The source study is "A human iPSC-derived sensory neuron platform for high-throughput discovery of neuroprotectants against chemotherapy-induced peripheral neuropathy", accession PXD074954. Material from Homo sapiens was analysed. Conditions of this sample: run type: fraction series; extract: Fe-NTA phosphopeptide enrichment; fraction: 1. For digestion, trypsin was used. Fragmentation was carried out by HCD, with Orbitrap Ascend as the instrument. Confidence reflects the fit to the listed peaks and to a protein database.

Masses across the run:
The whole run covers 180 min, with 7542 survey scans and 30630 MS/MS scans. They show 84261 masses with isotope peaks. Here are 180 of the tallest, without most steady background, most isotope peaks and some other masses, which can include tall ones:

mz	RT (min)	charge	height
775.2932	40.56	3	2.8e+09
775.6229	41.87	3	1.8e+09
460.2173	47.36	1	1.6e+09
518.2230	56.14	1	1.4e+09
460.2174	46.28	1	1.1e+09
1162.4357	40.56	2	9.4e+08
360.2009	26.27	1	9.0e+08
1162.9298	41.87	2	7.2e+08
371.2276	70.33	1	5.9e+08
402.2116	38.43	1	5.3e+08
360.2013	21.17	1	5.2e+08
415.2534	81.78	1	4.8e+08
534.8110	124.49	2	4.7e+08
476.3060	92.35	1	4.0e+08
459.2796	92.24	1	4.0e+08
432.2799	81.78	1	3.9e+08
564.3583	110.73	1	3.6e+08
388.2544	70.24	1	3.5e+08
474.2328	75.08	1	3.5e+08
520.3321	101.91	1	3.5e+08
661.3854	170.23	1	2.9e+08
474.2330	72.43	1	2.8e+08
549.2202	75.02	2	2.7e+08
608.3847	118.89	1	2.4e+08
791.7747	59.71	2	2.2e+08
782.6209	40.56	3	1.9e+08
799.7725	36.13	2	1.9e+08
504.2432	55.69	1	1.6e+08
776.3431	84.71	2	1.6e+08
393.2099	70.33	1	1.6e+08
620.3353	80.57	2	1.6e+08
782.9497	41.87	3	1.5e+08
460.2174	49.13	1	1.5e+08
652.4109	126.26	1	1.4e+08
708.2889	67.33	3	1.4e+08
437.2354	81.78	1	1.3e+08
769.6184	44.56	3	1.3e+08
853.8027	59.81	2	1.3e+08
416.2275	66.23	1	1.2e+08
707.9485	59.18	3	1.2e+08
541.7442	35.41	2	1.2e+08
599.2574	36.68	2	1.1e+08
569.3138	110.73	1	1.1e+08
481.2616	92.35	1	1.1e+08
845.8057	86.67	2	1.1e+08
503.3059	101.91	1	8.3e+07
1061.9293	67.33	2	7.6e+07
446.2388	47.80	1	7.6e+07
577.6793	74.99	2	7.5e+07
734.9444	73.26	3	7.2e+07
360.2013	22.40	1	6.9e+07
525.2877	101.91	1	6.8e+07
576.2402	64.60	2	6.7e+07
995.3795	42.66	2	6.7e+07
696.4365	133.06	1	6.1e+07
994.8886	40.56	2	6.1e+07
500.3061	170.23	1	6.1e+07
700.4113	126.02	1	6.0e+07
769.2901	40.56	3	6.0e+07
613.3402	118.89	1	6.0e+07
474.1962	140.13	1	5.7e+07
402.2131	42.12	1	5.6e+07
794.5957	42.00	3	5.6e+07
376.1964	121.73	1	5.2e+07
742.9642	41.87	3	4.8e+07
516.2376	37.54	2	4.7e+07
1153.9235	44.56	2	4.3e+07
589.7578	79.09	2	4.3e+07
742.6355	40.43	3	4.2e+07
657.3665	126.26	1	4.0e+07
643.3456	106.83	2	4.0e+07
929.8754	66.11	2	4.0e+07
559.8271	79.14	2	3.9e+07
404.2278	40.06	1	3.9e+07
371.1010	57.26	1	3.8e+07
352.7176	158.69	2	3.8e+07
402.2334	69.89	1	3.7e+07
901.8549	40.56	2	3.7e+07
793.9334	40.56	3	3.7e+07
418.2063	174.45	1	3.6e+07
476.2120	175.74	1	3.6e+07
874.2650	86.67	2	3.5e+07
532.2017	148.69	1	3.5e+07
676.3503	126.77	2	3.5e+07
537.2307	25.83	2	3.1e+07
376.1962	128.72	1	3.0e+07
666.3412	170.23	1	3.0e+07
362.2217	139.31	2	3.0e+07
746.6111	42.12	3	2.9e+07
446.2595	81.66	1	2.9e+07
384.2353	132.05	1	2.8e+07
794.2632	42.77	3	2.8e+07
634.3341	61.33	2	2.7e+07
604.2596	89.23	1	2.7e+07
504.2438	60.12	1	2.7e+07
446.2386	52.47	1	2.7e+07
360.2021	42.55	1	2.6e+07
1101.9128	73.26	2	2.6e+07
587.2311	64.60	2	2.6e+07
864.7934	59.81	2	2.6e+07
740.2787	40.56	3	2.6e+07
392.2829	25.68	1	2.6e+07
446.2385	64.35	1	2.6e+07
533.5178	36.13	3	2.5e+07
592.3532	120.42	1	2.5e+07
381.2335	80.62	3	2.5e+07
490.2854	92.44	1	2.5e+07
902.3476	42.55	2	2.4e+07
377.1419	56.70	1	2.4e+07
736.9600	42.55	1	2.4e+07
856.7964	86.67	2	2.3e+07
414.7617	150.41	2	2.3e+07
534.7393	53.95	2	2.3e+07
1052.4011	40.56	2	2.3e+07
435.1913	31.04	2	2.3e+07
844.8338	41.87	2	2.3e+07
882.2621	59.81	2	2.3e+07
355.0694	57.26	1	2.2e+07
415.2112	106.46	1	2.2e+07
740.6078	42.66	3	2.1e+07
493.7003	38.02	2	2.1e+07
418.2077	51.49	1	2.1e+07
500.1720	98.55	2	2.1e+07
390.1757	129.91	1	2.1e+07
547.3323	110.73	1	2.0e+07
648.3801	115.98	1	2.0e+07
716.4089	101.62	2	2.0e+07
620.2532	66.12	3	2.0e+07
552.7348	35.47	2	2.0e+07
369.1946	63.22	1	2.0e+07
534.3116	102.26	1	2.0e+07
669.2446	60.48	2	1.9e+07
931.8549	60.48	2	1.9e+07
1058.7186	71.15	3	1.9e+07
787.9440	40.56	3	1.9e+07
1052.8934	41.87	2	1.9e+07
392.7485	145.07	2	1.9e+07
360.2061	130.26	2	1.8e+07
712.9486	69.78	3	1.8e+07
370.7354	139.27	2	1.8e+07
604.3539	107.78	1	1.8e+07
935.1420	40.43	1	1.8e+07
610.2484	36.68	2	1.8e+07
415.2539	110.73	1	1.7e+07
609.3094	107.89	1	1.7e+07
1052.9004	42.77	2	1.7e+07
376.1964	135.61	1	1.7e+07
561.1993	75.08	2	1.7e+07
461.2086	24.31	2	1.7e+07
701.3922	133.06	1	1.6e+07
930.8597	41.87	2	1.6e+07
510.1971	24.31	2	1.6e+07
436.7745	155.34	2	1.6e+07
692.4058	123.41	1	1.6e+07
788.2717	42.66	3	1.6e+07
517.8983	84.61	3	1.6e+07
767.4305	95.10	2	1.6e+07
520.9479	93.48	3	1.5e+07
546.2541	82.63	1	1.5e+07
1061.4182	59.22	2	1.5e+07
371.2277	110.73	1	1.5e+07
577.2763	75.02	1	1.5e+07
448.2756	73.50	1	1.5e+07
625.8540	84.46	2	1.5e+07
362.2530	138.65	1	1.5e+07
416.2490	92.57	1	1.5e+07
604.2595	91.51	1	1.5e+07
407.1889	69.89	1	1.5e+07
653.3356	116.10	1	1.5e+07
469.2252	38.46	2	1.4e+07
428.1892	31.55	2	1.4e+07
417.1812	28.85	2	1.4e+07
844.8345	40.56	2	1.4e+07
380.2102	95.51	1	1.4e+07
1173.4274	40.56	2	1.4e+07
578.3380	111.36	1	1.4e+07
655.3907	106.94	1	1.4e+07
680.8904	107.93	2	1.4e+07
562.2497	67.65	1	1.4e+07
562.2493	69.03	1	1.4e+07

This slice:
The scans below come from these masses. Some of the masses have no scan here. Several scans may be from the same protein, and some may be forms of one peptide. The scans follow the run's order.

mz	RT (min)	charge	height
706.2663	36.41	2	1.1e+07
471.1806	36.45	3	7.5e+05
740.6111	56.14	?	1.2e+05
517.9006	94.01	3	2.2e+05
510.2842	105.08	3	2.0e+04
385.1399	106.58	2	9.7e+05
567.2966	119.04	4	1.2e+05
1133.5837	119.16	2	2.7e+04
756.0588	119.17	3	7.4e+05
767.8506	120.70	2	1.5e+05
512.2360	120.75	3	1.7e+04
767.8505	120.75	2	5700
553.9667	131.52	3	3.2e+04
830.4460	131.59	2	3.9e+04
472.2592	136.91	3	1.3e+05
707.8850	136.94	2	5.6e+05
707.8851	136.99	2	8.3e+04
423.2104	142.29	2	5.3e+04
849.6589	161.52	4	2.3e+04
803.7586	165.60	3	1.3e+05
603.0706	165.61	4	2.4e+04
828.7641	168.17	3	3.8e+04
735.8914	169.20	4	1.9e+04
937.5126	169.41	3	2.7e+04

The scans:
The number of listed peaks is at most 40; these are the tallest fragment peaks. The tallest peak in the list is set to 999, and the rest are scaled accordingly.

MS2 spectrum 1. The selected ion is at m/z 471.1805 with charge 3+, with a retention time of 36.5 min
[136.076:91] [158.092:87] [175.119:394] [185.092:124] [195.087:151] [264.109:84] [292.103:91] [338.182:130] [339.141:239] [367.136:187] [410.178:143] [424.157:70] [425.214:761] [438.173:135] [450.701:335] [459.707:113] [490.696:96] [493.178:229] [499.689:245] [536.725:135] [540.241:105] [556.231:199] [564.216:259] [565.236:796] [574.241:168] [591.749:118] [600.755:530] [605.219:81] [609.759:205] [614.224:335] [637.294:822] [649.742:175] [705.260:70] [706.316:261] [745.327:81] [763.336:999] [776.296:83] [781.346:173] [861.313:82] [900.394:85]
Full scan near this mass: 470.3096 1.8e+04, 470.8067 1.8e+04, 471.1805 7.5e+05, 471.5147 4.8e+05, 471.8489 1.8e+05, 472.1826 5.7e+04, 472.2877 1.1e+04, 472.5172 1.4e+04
Interpreted peaks:
* 175.12 = y1 +R
* 338.18 = y2 +Y
* 425.21 = y3 +S
* 540.24 = y4 +D
* 637.29 = y5 +P
* 861.31 = y7 +GS(+79.97)
* 499.69 = y8^2 +H
* 614.22 = y11^2 +GGD
* 649.74 = y12^2 +A
* 185.09 = b2 +(+42.01)-AA
* 158.09 = y1-NH3
* 706.32 = y6-H3PO4
* 763.34 = y7-H3PO4
* 900.39 = y8-H3PO4
* 450.70 = y8-H3PO4^2
* 536.73 = y10-H3PO4^2
* 565.24 = y11-H3PO4^2
* 605.22 = y11-H2O^2
* 600.76 = y12-H3PO4^2
* 195.09 = int(HG)
* 367.14 = int(GGDH)
* 136.08 = imm. Y
Leading candidate: (+42.01)-AAGGDHGS(+79.97)PDSYR (0.99)
From: Adenylosuccinate lyase (ADSL, P30566)

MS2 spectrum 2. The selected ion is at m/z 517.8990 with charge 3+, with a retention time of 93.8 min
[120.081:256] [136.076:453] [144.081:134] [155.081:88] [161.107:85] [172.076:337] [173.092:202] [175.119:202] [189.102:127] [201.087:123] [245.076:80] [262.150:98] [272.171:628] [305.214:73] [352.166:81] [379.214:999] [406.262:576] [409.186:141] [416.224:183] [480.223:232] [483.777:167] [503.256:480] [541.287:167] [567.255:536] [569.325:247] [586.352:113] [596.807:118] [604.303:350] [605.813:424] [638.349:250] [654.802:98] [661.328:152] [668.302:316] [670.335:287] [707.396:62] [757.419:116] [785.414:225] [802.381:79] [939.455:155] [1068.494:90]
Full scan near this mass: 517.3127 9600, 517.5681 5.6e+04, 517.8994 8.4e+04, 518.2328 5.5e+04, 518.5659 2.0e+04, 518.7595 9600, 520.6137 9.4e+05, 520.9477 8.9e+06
Interpreted peaks:
* 175.12 = y1 +R
* 262.15 = y2 +S
* 409.19 = y3 +M(+15.99)
* 480.22 = y4 +A
* 567.26 = y5 +S
* 668.30 = y6 +T
* 406.26 = b1 +(+304.21)-T
* 569.33 = b2 +Y
* 416.22 = y4-CH4SO
* 503.26 = y5-CH4SO
* 604.30 = y6-CH4SO
* 638.35 = b3-H3PO4
* 785.41 = b4-H3PO4
* 120.08 = imm. F
* 136.08 = imm. Y
* 305.21 = tag ion
Leading candidate: (+304.21)-TYS(+79.97)FTSAM(+15.99)SR at M+1 (0.99)
From: Ral GTPase-activating protein subunit alpha-2 (RALGAPA2, Q2PPJ7)

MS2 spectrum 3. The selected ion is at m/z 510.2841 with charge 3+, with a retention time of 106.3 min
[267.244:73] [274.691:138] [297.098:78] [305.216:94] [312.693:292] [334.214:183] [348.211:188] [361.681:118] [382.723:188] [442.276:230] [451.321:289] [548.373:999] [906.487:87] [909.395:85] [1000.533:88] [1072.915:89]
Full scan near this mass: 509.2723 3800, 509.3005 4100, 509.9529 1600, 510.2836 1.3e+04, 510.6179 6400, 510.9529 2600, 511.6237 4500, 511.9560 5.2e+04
Interpreted peaks:
* 451.32 = y1 +K(+304.21)
* 548.37 = y2 +P
* 274.69 = y2^2
* 442.28 = b1 +(+304.21)-H
* 361.68 = b3^2 +LS(+79.97)
* 312.69 = b3-H3PO4^2
* 348.21 = b4-H3PO4^2
* 305.22 = tag ion
Leading candidate: (+304.21)-HLS(+79.97)ASTPK(+304.21) (0.98)
From: Protein capicua homolog (CIC, Q96RK0)

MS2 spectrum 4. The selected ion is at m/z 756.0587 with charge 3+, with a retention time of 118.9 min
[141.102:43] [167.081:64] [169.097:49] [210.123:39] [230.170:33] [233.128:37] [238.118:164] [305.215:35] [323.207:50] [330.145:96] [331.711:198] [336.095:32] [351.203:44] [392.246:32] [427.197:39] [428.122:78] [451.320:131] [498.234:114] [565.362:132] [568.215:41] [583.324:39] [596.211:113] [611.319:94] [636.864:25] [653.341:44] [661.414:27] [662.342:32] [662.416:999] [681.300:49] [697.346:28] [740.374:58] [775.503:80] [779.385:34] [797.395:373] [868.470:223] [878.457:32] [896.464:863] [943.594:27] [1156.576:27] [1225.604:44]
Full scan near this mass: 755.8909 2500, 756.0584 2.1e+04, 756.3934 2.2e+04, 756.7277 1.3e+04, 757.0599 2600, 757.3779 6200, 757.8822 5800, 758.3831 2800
Interpreted peaks:
* 451.32 = y1 +K(+304.21)
* 565.36 = y2 +N
* 662.42 = y3 +P
* 331.71 = y3^2
* 775.50 = y4 +I
* 943.59 = y6 +PA
* 392.25 = b1 +(+304.21)-S
* 653.34 = b4 +SSS
* 740.37 = b5 +S
* 797.40 = b6 +G
* 896.46 = b7 +V
* 1156.58 = b9 +PY
* 636.86 = y9-H3PO4^2
* 779.39 = b6-H2O
* 878.46 = b7-H2O
* 1225.60 = b10-H3PO4
* 868.47 = a7
* 141.10 = int(PA-CO)
* 169.10 = int(PA)
* 336.10 = int(S(+79.97)PA)
* 428.12 = int(PYS(+79.97))
* 596.21 = int(PYS(+79.97)PA)
* 305.22 = tag ion
Leading candidate: (+304.21)-SSSSSGVPYS(+79.97)PAIPNK(+304.21) (0.99)
From: Exocyst complex component 7 (EXOC7, Q9UPT5)

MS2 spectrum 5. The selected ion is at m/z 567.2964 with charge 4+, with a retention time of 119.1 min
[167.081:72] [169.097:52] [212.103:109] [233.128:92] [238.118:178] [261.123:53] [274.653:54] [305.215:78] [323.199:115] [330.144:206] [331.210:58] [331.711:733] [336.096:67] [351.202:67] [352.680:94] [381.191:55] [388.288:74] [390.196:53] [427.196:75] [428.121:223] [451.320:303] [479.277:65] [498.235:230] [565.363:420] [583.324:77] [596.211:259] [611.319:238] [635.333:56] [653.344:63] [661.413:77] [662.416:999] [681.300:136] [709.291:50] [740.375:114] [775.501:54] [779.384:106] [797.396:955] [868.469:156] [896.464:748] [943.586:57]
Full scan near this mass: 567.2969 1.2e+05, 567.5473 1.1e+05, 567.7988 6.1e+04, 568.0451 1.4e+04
Same neutral mass as scan 4, in a different charge state and at about the same time. Recurring here: scan 4's b6, b7, y1, y2, y3, y3^2, y4 and y6.
Interpreted peaks:
* 451.32 = y1 +K(+304.21)
* 565.36 = y2 +N
* 662.42 = y3 +P
* 331.71 = y3^2
* 775.50 = y4 +I
* 943.59 = y6 +PA
* 479.28 = b2 +(+304.21)-SS
* 653.34 = b4 +SS
* 740.38 = b5 +S
* 797.40 = b6 +G
* 896.46 = b7 +V
* 323.20 = y3-NH3^2
* 635.33 = b4-H2O
* 779.38 = b6-H2O
* 868.47 = a7
* 169.10 = int(PA)
* 212.10 = int(PN)
* 233.13 = int(PY-CO)
* 261.12 = int(PY)
* 336.10 = int(S(+79.97)PA)
* 428.12 = int(PYS(+79.97))
* 596.21 = int(PYS(+79.97)PA)
* 709.29 = int(PYS(+79.97)PAI)
* 305.22 = tag ion
Leading candidate: (+304.21)-SSSSSGVPYS(+79.97)PAIPNK(+304.21) (0.90); (+304.21)-SSSSSGVPY(+79.97)SPAIPNK(+304.21) (0.05)
The fragments leave the site open.
From: Exocyst complex component 7 (EXOC7, Q9UPT5)

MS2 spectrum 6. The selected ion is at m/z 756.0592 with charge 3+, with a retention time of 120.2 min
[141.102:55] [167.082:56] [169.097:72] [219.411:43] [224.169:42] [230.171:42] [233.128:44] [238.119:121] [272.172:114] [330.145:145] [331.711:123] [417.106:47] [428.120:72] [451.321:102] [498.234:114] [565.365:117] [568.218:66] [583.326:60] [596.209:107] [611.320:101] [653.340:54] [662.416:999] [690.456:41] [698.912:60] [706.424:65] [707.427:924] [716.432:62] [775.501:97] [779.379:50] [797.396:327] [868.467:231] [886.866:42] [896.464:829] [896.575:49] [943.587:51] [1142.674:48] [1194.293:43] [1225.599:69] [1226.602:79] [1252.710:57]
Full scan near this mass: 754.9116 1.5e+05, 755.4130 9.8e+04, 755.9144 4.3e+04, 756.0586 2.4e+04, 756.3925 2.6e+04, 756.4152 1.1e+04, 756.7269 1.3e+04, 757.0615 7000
Same neutral mass as scan 5, at another charge. The peaks in common include that scan's b6, b7, y1, y2, y3, y3^2, y4 and y6.
Interpreted peaks:
* 451.32 = y1 +K(+304.21)
* 565.37 = y2 +N
* 662.42 = y3 +P
* 331.71 = y3^2
* 775.50 = y4 +I
* 943.59 = y6 +PA
* 653.34 = b4
* 797.40 = b6 +SG
* 896.46 = b7 +V
* 779.38 = b6-H2O
* 1225.60 = b10-H3PO4
* 868.47 = a7
* 141.10 = int(PA-CO)
* 169.10 = int(PA)
* 428.12 = int(PYS(+79.97))
* 596.21 = int(PYS(+79.97)PA)
* 1226.60 = b10-H3PO4 13C
Leading candidate: (+304.21)-SSSSSGVPYS(+79.97)PAIPNK(+304.21) (0.95)
From: Exocyst complex component 7 (EXOC7, Q9UPT5)

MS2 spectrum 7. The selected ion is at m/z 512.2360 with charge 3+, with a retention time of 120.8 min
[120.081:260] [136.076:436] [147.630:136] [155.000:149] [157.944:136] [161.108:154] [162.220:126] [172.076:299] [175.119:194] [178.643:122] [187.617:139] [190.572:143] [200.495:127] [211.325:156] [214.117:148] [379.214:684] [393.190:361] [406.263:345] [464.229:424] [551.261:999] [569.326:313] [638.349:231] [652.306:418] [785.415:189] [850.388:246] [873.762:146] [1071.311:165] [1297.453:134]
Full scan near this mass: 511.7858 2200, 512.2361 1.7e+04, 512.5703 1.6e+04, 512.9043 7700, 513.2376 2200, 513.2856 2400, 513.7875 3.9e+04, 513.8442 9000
Interpreted peaks:
* 175.12 = y1 +R
* 393.19 = y3 +MS
* 464.23 = y4 +A
* 551.26 = y5 +S
* 652.31 = y6 +T
* 406.26 = b1 +(+304.21)-T
* 569.33 = b2 +Y
* 638.35 = b3-H3PO4
* 785.42 = b4-H3PO4
* 120.08 = imm. F
* 136.08 = imm. Y
Leading candidate: (+304.21)-TYS(+79.97)FTSAMSR (0.99)
From: Ral GTPase-activating protein subunit alpha-2 (RALGAPA2, Q2PPJ7)

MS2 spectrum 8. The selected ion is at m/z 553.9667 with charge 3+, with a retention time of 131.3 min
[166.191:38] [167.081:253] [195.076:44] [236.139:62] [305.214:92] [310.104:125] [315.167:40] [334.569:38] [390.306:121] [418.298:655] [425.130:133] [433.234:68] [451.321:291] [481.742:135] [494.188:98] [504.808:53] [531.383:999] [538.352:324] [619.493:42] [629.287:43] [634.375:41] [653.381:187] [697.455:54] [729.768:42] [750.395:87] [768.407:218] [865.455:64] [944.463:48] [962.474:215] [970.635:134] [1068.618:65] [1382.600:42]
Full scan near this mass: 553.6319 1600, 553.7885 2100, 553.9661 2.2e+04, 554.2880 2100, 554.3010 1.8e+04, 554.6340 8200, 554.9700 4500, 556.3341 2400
Interpreted peaks:
* 451.32 = y1 +K(+304.21)
* 538.35 = y2 +S
* 653.38 = y3 +D
* 768.41 = y4 +D
* 865.46 = y5 +P
* 433.23 = y5^2
* 418.30 = b1 +(+304.21)-I
* 531.38 = b2 +I
* 750.40 = y4-H2O
* 697.46 = b4-H3PO4
* 390.31 = a1
* 305.21 = tag ion
Leading candidate: (+304.21)-IIPS(+79.97)PDDSK(+304.21) (0.99)
From: Phosphatidylinositide phosphatase SAC2 (INPP5F, Q9Y2H2)

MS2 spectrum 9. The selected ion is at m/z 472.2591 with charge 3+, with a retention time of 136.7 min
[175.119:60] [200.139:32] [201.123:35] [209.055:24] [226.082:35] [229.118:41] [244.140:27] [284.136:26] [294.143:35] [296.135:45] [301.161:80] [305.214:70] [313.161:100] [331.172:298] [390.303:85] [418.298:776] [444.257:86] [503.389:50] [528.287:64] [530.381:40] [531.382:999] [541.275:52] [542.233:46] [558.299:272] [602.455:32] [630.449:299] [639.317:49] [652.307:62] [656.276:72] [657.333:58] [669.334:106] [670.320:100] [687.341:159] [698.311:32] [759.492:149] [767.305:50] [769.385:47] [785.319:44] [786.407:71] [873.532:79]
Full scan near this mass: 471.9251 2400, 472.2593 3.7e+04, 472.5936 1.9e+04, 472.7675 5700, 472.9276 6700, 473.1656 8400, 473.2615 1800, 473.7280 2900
Interpreted peaks:
* 175.12 = y1 +R
* 542.23 = y4 +LSS(+79.97)
* 656.28 = y5 +N
* 785.32 = y6 +E
* 418.30 = b1 +(+304.21)-L
* 531.38 = b2 +I
* 630.45 = b3 +V
* 759.49 = b4 +E
* 873.53 = b5 +N
* 244.14 = y2-H3PO4
* 331.17 = y3-H3PO4
* 444.26 = y4-H3PO4
* 558.30 = y5-H3PO4
* 687.34 = y6-H3PO4
* 767.31 = y6-H2O
* 786.41 = y7-H3PO4
* 390.30 = a1
* 503.39 = a2
* 602.46 = a3
* 201.12 = int(LS)
* 229.12 = int(VE)
* 305.21 = tag ion
Leading candidate: (+304.21)-LIVENLSS(+79.97)R (0.90); (+304.21)-LIVENLS(+79.97)SR (0.10)
The fragments leave the site open.
From: Serine/arginine-rich splicing factor 4 (SRSF4, Q08170) (or a close relative)

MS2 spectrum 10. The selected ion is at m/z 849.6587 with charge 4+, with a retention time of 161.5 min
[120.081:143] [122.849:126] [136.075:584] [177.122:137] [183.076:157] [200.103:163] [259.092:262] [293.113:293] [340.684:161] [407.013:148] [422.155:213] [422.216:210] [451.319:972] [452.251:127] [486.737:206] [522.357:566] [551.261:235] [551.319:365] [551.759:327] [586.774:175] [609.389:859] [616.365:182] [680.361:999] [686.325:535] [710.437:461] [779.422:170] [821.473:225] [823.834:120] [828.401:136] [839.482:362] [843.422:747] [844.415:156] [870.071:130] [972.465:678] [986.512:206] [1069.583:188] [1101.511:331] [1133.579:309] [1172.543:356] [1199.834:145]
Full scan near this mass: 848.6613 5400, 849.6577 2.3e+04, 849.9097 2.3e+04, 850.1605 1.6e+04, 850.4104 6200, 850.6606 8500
Interpreted peaks:
* 451.32 = y1 +K(+304.21)
* 522.36 = y2 +A
* 609.39 = y3 +S
* 710.44 = y4 +T
* 839.48 = y5 +E
* 986.51 = y6 +M(+15.99)
* 1133.58 = y7 +F
* 452.25 = b1 +(+304.21)-M(+15.99)
* 551.32 = b2 +V
* 680.36 = b3 +E
* 843.42 = b4 +Y
* 972.47 = b5 +E
* 1101.51 = b6 +E
* 1172.54 = b7 +A
* 821.47 = y5-H2O
* 1069.58 = y7-CH4SO
* 616.37 = b3-CH4SO
* 779.42 = b4-CH4SO
* 200.10 = int(AQ)
* 259.09 = int(EE)
* 293.11 = int(EY)
* 422.16 = int(EYE)
* 120.08 = imm. F
* 136.08 = imm. Y
Leading candidate: (+304.21)-M(+15.99)VEYEEAQAYADDNSLLFM(+15.99)ETSAK(+304.21) (0.99)
From: Ras-related protein Rab-5B (RAB5B, P61020)

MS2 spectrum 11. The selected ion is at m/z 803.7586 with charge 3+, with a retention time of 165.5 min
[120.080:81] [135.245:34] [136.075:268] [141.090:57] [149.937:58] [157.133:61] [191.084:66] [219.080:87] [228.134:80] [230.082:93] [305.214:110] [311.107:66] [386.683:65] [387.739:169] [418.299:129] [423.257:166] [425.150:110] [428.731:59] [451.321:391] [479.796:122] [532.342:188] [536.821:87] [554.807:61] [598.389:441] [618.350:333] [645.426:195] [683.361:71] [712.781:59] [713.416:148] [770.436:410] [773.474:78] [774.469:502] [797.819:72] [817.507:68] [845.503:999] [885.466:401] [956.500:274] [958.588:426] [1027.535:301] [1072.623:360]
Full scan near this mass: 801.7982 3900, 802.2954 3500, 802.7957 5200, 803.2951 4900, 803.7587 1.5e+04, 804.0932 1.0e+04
Interpreted peaks:
* 451.32 = y1 +K(+304.21)
* 598.39 = y2 +F
* 713.42 = y3 +D
* 770.44 = y4 +G
* 885.47 = y5 +D
* 956.50 = y6 +A
* 1027.54 = y7 +A
* 418.30 = b1 +(+304.21)-L
* 532.34 = b2 +N
* 645.43 = b3 +L
* 774.47 = b4 +E
* 845.50 = b5 +A
* 958.59 = b6 +I
* 1072.62 = b7 +N
* 817.51 = a5
* 191.08 = int(M(+15.99)A-CO)
* 219.08 = int(M(+15.99)A)
* 228.13 = int(NL)
* 311.11 = int(YM(+15.99))
* 425.15 = int(NYM(+15.99))
* 120.08 = imm. F
* 136.08 = imm. Y
* 305.21 = tag ion
Leading candidate: (+304.21)-LNLEAINYM(+15.99)AADGDFK(+304.21) (0.99)
From: Galectin-1 (LGALS1, P09382)

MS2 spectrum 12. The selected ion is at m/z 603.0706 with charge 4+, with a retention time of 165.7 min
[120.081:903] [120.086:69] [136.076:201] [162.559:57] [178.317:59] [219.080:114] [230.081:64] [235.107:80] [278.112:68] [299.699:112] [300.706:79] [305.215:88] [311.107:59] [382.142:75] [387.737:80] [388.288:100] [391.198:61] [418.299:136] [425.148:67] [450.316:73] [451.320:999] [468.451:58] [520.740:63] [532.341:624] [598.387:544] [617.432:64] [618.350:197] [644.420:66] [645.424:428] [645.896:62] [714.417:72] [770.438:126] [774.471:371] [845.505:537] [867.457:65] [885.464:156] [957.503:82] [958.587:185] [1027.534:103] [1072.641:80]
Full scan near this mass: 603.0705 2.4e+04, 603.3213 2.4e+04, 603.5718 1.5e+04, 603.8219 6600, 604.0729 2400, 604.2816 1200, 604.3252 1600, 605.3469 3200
The same neutral mass as scan 11, in a different charge state and at about the same time. Shared peaks include scan 11's b5, b6, b7, y1, y2, y4, y5 and y7.
Interpreted peaks:
* 451.32 = y1 +K(+304.21)
* 598.39 = y2 +F
* 299.70 = y2^2
* 770.44 = y4 +GD
* 885.46 = y5 +D
* 1027.53 = y7 +AA
* 418.30 = b1 +(+304.21)-L
* 532.34 = b2 +N
* 645.42 = b3 +L
* 774.47 = b4 +E
* 845.51 = b5 +A
* 958.59 = b6 +I
* 1072.64 = b7 +N
* 867.46 = y5-H2O
* 617.43 = a3
* 219.08 = int(M(+15.99)A)
* 278.11 = int(NY)
* 311.11 = int(YM(+15.99))
* 382.14 = int(YM(+15.99)A)
* 391.20 = int(INY)
* 425.15 = int(NYM(+15.99))
* 120.08 = imm. F
* 136.08 = imm. Y
* 305.22 = tag ion
Leading candidate: (+304.21)-LNLEAINYM(+15.99)AADGDFK(+304.21) (0.99)
From: Galectin-1 (LGALS1, P09382)

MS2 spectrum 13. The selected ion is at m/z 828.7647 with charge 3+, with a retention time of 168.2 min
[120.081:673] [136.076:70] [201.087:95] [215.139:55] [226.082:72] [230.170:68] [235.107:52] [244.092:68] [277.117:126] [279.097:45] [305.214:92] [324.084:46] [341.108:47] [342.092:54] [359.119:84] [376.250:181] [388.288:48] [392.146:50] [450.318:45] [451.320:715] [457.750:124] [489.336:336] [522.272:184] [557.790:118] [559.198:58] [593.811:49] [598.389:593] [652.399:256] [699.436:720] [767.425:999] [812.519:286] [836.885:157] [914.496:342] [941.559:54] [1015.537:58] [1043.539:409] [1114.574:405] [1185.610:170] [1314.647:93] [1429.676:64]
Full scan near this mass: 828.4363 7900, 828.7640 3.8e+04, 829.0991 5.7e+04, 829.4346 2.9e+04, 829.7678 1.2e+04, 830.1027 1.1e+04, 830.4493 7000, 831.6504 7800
Interpreted peaks:
* 451.32 = y1 +K(+304.21)
* 598.39 = y2 +F
* 699.44 = y3 +T
* 812.52 = y4 +L
* 941.56 = y5 +E
* 376.25 = b1 +(+304.21)-A
* 489.34 = b2 +I
* 652.40 = b3 +Y
* 767.43 = b4 +D
* 914.50 = b5 +F
* 1043.54 = b6 +E
* 1114.57 = b7 +A
* 1185.61 = b8 +A
* 1314.65 = b9 +E
* 1429.68 = b10 +D
* 1015.54 = a6
* 201.09 = int(EA)
* 215.14 = int(LT)
* 226.08 = int(NE-H2O)
* 244.09 = int(NE)
* 277.12 = int(FE)
* 279.10 = int(YD)
* 341.11 = int(EDN-H2O)
* 359.12 = int(EDN)
* 392.15 = int(DFE)
* 120.08 = imm. F
* 136.08 = imm. Y
* 305.21 = tag ion
Leading candidate: (+304.21)-AIYDFEAAEDNELTFK(+304.21) (0.99)
From: Signal transducing adapter molecule 1 (STAM, Q92783)

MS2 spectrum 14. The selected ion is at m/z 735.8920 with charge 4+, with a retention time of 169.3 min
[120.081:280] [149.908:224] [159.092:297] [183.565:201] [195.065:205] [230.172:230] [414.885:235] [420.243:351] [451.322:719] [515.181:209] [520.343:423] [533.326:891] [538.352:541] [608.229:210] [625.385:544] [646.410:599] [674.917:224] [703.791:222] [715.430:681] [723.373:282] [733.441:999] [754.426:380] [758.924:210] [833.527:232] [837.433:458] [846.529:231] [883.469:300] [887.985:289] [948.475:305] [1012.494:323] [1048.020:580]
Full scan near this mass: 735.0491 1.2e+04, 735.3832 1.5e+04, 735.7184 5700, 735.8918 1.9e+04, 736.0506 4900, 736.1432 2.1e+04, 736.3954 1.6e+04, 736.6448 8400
Interpreted peaks:
* 451.32 = y1 +K(+304.21)
* 538.35 = y2 +S
* 625.39 = y3 +S
* 754.43 = y4 +E
* 883.47 = y5 +E
* 1012.49 = y14^2
* 1048.02 = y15^2 +A
* 420.24 = b1 +(+304.21)-D
* 533.33 = b2 +I
* 646.41 = b3 +I
* 733.44 = b4 +S
* 846.53 = b5 +I
* 520.34 = y2-H2O
* 715.43 = b4-H2O
* 120.08 = imm. F
Leading candidate: (+304.21)-DIISIAEDEDLRVHFEESSK(+304.21) (0.99)
From: X-ray repair cross-complementing protein 6 (XRCC6, P12956)

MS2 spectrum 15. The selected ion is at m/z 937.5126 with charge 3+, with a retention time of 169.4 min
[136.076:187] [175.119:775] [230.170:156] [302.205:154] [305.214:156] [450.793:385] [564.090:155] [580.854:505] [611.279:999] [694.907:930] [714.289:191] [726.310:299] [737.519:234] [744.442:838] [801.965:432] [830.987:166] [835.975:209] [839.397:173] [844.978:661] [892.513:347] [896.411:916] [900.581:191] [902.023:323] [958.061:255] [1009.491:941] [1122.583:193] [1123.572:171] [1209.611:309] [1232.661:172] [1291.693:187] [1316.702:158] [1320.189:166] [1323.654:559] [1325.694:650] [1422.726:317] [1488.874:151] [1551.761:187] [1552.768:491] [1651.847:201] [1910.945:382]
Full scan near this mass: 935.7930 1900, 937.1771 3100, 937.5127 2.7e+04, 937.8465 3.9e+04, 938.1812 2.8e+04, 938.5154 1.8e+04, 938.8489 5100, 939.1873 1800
Interpreted peaks:
* 175.12 = y1 +R
* 611.28 = y5
* 726.31 = y6 +D
* 839.40 = y7 +I
* 896.41 = y8 +G
* 1009.49 = y9 +L
* 1122.58 = y10 +I
* 1209.61 = y11 +S
* 1323.65 = y12 +N
* 1422.73 = y13 +V
* 1551.76 = y14 +E
* 1910.95 = y17 +PYV
* 737.52 = b1 +(+304.21)-K(+304.21)
* 900.58 = b2 +Y
* 450.79 = b2^2
* 580.85 = b4^2 +PY
* 694.91 = b6^2 +VE
* 744.44 = b7^2 +V
* 844.98 = b9^2 +NS
* 958.06 = b11^2 +IL
* 835.98 = b9-H2O^2
* 892.51 = b10-H2O^2
* 136.08 = imm. Y
* 305.21 = tag ion
Leading candidate: (+304.21)-K(+304.21)YPYVEVNSILGIDSAYDR (0.99)
From: UDP-glucose:glycoprotein glucosyltransferase 1 (UGGT1, Q9NYU2)

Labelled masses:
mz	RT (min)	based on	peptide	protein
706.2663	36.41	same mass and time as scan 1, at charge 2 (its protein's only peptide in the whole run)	(+42.01)-AAGGDHGS(+79.97)PDSYR	ADSL (rests on one peptide)
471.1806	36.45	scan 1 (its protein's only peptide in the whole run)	(+42.01)-AAGGDHGS(+79.97)PDSYR	ADSL (rests on one peptide)
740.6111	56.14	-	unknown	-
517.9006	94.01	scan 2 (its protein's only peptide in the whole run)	(+304.21)-TYS(+79.97)FTSAM(+15.99)SR at M+1	RALGAPA2 (rests on one peptide)
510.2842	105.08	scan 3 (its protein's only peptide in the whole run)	(+304.21)-HLS(+79.97)ASTPK(+304.21)	CIC (rests on one peptide)
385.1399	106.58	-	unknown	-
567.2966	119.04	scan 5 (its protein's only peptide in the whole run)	(+304.21)-SSSSSGVPYS(+79.97)PAIPNK(+304.21) (site uncertain)	EXOC7 (rests on one peptide)
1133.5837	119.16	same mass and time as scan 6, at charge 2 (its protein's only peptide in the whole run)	(+304.21)-SSSSSGVPYS(+79.97)PAIPNK(+304.21)	EXOC7 (rests on one peptide)
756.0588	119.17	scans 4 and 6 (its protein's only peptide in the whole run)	(+304.21)-SSSSSGVPYS(+79.97)PAIPNK(+304.21)	EXOC7 (rests on one peptide)
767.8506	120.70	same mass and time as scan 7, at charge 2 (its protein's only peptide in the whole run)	(+304.21)-TYS(+79.97)FTSAMSR	RALGAPA2 (rests on one peptide)
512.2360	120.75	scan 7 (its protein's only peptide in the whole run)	(+304.21)-TYS(+79.97)FTSAMSR	RALGAPA2 (rests on one peptide)
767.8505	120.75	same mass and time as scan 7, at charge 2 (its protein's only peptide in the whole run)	(+304.21)-TYS(+79.97)FTSAMSR	RALGAPA2 (rests on one peptide)
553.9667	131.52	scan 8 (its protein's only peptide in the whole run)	(+304.21)-IIPS(+79.97)PDDSK(+304.21)	INPP5F (rests on one peptide)
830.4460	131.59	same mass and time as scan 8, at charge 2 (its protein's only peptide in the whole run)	(+304.21)-IIPS(+79.97)PDDSK(+304.21)	INPP5F (rests on one peptide)
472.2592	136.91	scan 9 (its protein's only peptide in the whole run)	(+304.21)-LIVENLSS(+79.97)R (site uncertain)	SRSF4 (or a close relative) (rests on one peptide)
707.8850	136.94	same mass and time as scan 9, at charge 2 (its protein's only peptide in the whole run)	(+304.21)-LIVENLSS(+79.97)R (site uncertain)	SRSF4 (or a close relative) (rests on one peptide)
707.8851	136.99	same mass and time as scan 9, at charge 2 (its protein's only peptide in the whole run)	(+304.21)-LIVENLSS(+79.97)R (site uncertain)	SRSF4 (or a close relative) (rests on one peptide)
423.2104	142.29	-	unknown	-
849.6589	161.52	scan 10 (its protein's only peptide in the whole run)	(+304.21)-M(+15.99)VEYEEAQAYADDNSLLFM(+15.99)ETSAK(+304.21)	RAB5B (rests on one peptide)
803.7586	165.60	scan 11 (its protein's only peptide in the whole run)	(+304.21)-LNLEAINYM(+15.99)AADGDFK(+304.21)	LGALS1 (rests on one peptide)
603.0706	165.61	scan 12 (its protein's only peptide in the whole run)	(+304.21)-LNLEAINYM(+15.99)AADGDFK(+304.21)	LGALS1 (rests on one peptide)
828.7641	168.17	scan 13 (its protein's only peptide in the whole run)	(+304.21)-AIYDFEAAEDNELTFK(+304.21)	STAM (rests on one peptide)
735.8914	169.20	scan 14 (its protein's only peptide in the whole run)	(+304.21)-DIISIAEDEDLRVHFEESSK(+304.21)	XRCC6 (rests on one peptide)
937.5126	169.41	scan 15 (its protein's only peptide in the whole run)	(+304.21)-K(+304.21)YPYVEVNSILGIDSAYDR	UGGT1 (rests on one peptide)